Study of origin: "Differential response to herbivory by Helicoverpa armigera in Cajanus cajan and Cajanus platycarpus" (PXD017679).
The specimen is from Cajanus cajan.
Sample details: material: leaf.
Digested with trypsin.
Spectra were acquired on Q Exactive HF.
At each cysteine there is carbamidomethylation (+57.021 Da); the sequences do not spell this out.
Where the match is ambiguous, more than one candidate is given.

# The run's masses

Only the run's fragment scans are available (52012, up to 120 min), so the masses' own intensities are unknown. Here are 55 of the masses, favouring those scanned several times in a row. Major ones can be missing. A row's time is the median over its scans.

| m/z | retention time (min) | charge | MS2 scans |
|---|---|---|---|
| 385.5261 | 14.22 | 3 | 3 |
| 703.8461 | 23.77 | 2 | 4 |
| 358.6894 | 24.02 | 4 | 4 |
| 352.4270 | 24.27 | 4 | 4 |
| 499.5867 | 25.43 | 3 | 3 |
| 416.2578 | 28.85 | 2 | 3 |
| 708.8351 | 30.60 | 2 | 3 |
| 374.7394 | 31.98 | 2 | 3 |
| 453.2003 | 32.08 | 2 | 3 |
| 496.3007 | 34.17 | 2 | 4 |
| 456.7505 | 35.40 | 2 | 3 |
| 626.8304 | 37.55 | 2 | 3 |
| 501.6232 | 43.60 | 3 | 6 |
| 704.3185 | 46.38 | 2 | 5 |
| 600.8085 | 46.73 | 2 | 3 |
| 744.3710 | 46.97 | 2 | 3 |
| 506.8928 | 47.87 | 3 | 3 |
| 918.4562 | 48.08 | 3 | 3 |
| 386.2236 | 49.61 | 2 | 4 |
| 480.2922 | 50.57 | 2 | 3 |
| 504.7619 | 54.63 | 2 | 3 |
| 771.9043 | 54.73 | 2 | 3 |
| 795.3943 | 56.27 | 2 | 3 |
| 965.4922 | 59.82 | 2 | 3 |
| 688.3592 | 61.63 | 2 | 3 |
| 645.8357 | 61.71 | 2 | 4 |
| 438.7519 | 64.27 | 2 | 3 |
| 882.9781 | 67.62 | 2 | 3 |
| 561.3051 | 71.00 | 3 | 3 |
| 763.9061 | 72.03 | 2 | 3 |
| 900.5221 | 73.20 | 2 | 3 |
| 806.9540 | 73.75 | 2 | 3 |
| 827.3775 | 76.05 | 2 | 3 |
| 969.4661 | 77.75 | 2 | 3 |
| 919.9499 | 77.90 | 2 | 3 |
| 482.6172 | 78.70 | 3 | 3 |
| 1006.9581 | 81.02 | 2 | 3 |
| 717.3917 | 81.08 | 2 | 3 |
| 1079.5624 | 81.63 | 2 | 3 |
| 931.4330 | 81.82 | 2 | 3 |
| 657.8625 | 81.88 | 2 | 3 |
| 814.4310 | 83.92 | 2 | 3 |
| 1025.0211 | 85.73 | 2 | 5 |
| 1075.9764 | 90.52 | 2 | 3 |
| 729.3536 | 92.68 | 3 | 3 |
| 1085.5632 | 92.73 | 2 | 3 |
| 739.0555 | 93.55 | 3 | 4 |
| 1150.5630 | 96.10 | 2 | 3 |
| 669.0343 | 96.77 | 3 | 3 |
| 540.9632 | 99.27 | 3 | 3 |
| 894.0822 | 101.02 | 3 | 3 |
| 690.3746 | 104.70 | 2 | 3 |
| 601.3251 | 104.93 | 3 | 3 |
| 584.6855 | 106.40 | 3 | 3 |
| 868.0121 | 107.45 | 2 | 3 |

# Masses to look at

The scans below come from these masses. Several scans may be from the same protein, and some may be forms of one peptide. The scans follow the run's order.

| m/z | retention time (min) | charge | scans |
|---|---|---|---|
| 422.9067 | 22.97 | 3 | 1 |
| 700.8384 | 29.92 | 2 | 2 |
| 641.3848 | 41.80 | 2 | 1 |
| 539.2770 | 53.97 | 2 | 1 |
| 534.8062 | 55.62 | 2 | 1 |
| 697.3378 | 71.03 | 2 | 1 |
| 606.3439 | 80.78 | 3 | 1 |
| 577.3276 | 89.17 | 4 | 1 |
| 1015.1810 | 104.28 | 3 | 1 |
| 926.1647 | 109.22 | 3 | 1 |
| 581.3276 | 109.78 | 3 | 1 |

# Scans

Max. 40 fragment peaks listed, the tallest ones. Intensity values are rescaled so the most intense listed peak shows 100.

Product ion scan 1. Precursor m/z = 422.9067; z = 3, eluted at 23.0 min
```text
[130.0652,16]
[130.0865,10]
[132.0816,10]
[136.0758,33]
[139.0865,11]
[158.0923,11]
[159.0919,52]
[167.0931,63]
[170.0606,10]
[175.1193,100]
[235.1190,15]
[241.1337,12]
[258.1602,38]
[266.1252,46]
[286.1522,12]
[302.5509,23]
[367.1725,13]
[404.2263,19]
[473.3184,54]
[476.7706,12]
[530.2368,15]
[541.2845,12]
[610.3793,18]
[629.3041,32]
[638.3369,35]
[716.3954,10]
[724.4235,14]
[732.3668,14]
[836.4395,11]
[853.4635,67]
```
Labelled peaks:
175.1193  y1 +R
473.3184  y4 +GLK
610.3793  y5 +H
724.4235  y6 +N
853.4635  y7 +E
476.7706  y8^2 +V
158.0923  b2^2 +KW
836.4395  y7-17
159.0919  W immonium
Candidate: KWVENHGLKR, high, 99%
Protein: Phosphorylated carbohydrates phosphatase TM-1254 (KK1_013343, A0A151TIZ5)

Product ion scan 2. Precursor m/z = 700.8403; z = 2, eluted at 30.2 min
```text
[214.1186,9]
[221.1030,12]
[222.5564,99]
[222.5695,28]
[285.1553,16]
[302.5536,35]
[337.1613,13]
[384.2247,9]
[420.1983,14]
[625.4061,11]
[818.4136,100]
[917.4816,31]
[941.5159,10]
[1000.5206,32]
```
Labelled peaks:
818.4136  y7
917.4816  y8 +V
337.1613  b4
1000.5206  y9-64
420.1983  b5-64
Candidate: GAAHM(+15.99)VPYAQPSR, fairly high, 90%
Protein: Carboxypeptidase (KK1_011482, A0A151TDW9)

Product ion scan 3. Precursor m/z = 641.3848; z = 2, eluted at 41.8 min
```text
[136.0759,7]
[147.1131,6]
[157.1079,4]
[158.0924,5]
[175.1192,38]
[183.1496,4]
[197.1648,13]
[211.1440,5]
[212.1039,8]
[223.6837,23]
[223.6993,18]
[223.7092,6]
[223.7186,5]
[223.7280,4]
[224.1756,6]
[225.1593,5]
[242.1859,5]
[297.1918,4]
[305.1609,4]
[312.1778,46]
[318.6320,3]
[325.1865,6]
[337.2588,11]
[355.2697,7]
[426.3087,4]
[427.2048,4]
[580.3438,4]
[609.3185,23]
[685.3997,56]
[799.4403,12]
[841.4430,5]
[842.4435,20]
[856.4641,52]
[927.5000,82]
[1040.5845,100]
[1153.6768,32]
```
Labelled peaks:
175.1192  y1 +R
685.3997  y6
799.4403  y7 +N
856.4641  y8 +G
927.5000  y9 +A
1040.5845  y10 +I
1153.6768  y11 +L
242.1859  b2 +KL
355.2697  b3 +I
426.3087  b4 +A
157.1079  y1-18
158.0924  y1-17
224.1756  b2-18
225.1593  b2-17
337.2588  b3-18
580.3438  b6-17
212.1039  int NP
Candidate: KLIAGNPTLAQR, high, 99%
Protein: type I protein arginine methyltransferase (KK1_004386, A0A151STH2)

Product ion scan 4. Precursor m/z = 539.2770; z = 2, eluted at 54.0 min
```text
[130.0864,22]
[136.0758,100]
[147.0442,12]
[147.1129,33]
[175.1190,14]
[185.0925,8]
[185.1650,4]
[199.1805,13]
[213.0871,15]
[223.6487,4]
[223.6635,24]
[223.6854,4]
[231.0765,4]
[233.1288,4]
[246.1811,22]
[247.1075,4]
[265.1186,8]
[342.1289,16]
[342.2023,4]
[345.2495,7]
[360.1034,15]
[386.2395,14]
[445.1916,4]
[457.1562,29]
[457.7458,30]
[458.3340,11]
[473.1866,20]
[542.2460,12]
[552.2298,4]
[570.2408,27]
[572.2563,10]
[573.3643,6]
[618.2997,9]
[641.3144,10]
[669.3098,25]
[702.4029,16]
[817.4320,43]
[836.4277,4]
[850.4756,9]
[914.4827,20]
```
Labelled peaks:
147.1129  y1 +K
246.1811  y2 +V
345.2495  y3 +V
458.3340  y4 +L
573.3643  y5 +D
702.4029  y6 +E
817.4320  y7 +D
914.4827  y8 +P
457.7458  y8^2
130.0864  y1-17
233.1288  a2
185.0925  int PD-28
213.0871  int PD
342.1289  int PDE
360.1034  int DED
457.1562  int PDED
473.1866  int DEDL
570.2408  int PDEDL
669.3098  int PDEDLV
136.0758  Y immonium
Candidate: YPDEDLVVK, high, 99%
Protein: Carboxypeptidase (KK1_011482, A0A151TDW9)

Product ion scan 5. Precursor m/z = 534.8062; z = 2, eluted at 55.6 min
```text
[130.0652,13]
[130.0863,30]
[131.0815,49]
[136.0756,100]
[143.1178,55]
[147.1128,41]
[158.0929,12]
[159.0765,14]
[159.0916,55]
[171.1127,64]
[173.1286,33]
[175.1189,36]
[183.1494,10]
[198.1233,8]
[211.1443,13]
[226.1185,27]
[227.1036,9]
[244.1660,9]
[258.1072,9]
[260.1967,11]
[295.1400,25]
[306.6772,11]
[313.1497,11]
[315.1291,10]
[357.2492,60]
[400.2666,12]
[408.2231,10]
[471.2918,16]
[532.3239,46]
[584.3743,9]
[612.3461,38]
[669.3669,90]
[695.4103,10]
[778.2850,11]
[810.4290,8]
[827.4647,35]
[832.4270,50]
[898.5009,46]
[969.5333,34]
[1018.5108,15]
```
Labelled peaks:
147.1128  y1 +K
260.1967  y2 +L
357.2492  y3 +P
471.2918  y4 +N
584.3743  y5 +L
827.4647  y7 +DQ
898.5009  y8 +A
969.5333  y9 +A
171.1127  b2 +VA
130.0863  y1-17
695.4103  y6-17
810.4290  y7-17
143.1178  a2
258.1072  int AAD
315.1291  int ADQ
Candidate: VAADQLNPLK, high, 99%
Protein: Phosphorylated carbohydrates phosphatase TM-1254 (KK1_013343, A0A151TIZ5)

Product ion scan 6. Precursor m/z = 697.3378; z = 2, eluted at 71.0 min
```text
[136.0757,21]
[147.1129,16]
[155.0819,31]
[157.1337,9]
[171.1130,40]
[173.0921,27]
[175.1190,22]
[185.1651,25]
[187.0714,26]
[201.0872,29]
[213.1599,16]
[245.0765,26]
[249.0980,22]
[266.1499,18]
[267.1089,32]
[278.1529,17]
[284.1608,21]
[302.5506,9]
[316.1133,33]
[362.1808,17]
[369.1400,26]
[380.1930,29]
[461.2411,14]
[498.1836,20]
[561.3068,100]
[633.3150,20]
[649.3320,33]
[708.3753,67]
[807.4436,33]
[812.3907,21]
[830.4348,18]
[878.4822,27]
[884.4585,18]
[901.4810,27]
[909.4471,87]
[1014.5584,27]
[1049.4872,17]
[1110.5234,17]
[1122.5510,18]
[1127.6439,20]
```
Labelled peaks:
147.1129  y1 +K
278.1529  y2 +M
561.3068  y5 +PSV
708.3753  y6 +F
807.4436  y7 +V
878.4822  y8 +A
1122.5510  y10 +DE
201.0872  b2 +EA
369.1400  b4-18
498.1836  b5-18
173.0921  a2
266.1499  int PSV-18
284.1608  int PSV
316.1133  int ADE
Candidate: EAADEAVFPSVMK, high, 99%
Protein: Eukaryotic translation initiation factor 5B (KK1_027609, A0A151S6W5)

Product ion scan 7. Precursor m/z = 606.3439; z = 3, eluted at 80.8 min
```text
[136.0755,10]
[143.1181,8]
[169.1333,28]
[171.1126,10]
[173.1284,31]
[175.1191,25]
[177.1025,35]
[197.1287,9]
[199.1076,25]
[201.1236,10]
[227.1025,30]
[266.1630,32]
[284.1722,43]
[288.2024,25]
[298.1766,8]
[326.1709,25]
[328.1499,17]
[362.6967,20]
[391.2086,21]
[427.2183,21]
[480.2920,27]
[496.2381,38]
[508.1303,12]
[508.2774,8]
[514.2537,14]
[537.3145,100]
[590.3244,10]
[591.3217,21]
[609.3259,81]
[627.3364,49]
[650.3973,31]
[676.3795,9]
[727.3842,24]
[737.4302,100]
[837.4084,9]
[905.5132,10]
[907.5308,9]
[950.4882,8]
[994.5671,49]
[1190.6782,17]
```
Labelled peaks:
284.1722  y2 +HK
480.2920  y4 +PV
537.3145  y5 +G
650.3973  y6 +I
737.4302  y7 +S
907.5308  y9 +GI
994.5671  y10 +S
1190.6782  y12 +PV
199.1076  b2 +TP
328.1499  b3 +E
427.2183  b4 +V
514.2537  b5 +S
627.3364  b6 +I
266.1630  y2-18
496.2381  b5-18
609.3259  b6-18
171.1126  a2
169.1333  int PV-28
173.1284  int SI-28
197.1287  int PV
201.1236  int SI
227.1025  int PE
298.1766  int SIP
326.1709  int PEV
391.2086  int GPVH
Candidate: TPEVSIPVSGISIGPVHK, high, 98%
Protein: Eukaryotic translation initiation factor 5B (KK1_027609, A0A151S6W5)

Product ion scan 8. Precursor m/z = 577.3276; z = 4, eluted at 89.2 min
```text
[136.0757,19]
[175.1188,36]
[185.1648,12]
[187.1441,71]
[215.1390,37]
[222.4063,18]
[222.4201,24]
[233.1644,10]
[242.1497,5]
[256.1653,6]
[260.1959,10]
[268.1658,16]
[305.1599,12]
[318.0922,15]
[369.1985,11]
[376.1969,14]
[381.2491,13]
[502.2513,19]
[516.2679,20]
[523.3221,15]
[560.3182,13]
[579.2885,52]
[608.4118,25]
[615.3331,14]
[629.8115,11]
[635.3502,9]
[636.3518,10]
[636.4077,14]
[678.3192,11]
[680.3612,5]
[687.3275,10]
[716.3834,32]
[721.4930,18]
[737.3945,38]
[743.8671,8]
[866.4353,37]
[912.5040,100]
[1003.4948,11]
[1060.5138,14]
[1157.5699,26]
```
Labelled peaks:
175.1188  y1 +R
737.3945  y6
369.1985  y6^2
866.4353  y7 +E
1003.4948  y8 +H
502.2513  y8^2
1060.5138  y9 +G
1157.5699  y10 +P
579.2885  y10^2
629.8115  y11^2 +T
687.3275  y12^2 +D
743.8671  y13^2 +I
608.4118  b6
721.4930  b7 +L
678.3192  y12-18^2
268.1658  int PGL
381.2491  int PGLL
Candidate: LKVPGLLVIDTPGHESFTNLR, high, 99%
Protein: Eukaryotic translation initiation factor 5B (KK1_027609, A0A151S6W5)

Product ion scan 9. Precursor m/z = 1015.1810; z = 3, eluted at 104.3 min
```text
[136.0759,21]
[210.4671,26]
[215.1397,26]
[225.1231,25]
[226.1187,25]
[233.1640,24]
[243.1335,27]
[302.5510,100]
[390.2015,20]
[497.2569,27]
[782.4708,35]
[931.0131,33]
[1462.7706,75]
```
Labelled peaks:
497.2569  y4
1462.7706  y13
243.1335  b2 +EL
390.2015  b3 +F
225.1231  b2-18
215.1397  a2
226.1187  int PQ
136.0759  Y immonium
Candidate: ELFLTGESYAGHYIPQLTNALLDHNAR, low, 60%
Protein: Carboxypeptidase (KK1_011482, A0A151TDW9), if the peptide is right

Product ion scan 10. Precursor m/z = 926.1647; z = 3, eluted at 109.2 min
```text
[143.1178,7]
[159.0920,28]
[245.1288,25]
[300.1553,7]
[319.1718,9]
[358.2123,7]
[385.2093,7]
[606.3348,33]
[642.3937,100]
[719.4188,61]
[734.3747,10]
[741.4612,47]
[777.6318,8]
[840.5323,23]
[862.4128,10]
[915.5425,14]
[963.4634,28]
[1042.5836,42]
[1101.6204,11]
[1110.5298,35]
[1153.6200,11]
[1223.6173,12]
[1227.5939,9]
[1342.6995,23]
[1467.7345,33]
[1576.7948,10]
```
Labelled peaks:
319.1718  y3 +GSR
642.3937  y6 +PLL
741.4612  y7 +V
840.5323  y8 +V
1042.5836  y10 +DS
1342.6995  y13 +GDQ
1576.7948  y15 +FS
606.3348  b5
719.4188  b6 +I
915.5425  b8 +PV
1101.6204  b9 +W
1153.6200  y11-17
159.0920  W immonium
Candidate: IIQNHIPVWVFSGDQDSVVPLLGSR, fairly high, 90%
Protein: Carboxypeptidase (KK1_011482, A0A151TDW9)
Looks chimeric with: VGIDPFLFTSDAAEELK, charge 2, m/z 926.47; its peaks: b4 385.2093, y8 862.4128, y9 963.4634, y10 1110.5298, y11 1223.6173, y13 1467.7345

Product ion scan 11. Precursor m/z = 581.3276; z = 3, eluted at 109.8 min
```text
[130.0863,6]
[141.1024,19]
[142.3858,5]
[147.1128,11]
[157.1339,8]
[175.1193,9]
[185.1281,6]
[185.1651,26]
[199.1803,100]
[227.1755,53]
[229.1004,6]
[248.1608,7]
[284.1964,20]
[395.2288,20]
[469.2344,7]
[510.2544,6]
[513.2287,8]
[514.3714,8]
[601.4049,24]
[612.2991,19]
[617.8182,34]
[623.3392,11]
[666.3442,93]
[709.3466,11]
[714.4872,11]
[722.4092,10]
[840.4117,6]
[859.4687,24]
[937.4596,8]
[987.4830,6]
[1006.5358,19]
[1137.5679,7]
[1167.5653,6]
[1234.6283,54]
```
Labelled peaks:
147.1128  y1 +K
248.1608  y2 +T
395.2288  y3 +F
510.2544  y4 +D
623.3392  y5 +I
722.4092  y6 +V
859.4687  y7 +H
1006.5358  y8 +F
1137.5679  y9 +M
1234.6283  y10 +P
617.8182  y10^2
666.3442  y11^2 +P
227.1755  b2 +LL
130.0863  y1-17
199.1803  a2
157.1339  int IA-28
185.1281  int IA
229.1004  int PM
513.2287  int PMFH
612.2991  int PMFHV
709.3466  int PPMFHV
Candidate: LLIAPPMFHVIDFTK, high, 99%
Protein: type I protein arginine methyltransferase (KK1_004386, A0A151STH2)

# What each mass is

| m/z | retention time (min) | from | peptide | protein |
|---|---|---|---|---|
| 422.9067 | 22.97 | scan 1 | KWVENHGLKR | Phosphorylated carbohydrates phosphatase TM-1254 (A0A151TIZ5) |
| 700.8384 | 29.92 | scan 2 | GAAHM(+15.99)VPYAQPSR | Carboxypeptidase (A0A151TDW9) |
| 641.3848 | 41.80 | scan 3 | KLIAGNPTLAQR | type I protein arginine methyltransferase (A0A151STH2) |
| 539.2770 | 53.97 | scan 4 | YPDEDLVVK | Carboxypeptidase (A0A151TDW9) |
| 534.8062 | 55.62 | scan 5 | VAADQLNPLK | Phosphorylated carbohydrates phosphatase TM-1254 (A0A151TIZ5) |
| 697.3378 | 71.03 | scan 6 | EAADEAVFPSVMK | Eukaryotic translation initiation factor 5B (A0A151S6W5) |
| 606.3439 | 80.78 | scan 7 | TPEVSIPVSGISIGPVHK | Eukaryotic translation initiation factor 5B (A0A151S6W5) |
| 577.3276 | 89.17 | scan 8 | LKVPGLLVIDTPGHESFTNLR | Eukaryotic translation initiation factor 5B (A0A151S6W5) |
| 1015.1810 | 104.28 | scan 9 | ELFLTGESYAGHYIPQLTNALLDHNAR (uncertain) | Carboxypeptidase (A0A151TDW9), if the peptide is right |
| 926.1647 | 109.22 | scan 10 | IIQNHIPVWVFSGDQDSVVPLLGSR | Carboxypeptidase (A0A151TDW9) |
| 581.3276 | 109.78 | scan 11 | LLIAPPMFHVIDFTK | type I protein arginine methyltransferase (A0A151STH2) |

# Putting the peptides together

- Scans 1 and 5: 2 peptides of Phosphorylated carbohydrates phosphatase TM-1254 (KK1_013343, A0A151TIZ5). These scans cover residues 90-99 and 106-115 of its 234 residues.
- Scans 2, 4 and 10: 3 peptides of Carboxypeptidase (KK1_011482, A0A151TDW9). These scans cover residues 27-35, 368-392 and 437-449 of its 472 residues. Scan 9 may belong here too.
- Scans 3 and 11: 2 peptides of type I protein arginine methyltransferase (KK1_004386, A0A151STH2). These scans cover residues 159-170 and 299-313 of its 492 residues.
- Scans 6, 7 and 8: 3 peptides of Eukaryotic translation initiation factor 5B (KK1_027609, A0A151S6W5). These scans cover residues 550-570, 852-869 and 937-949 of its 1075 residues.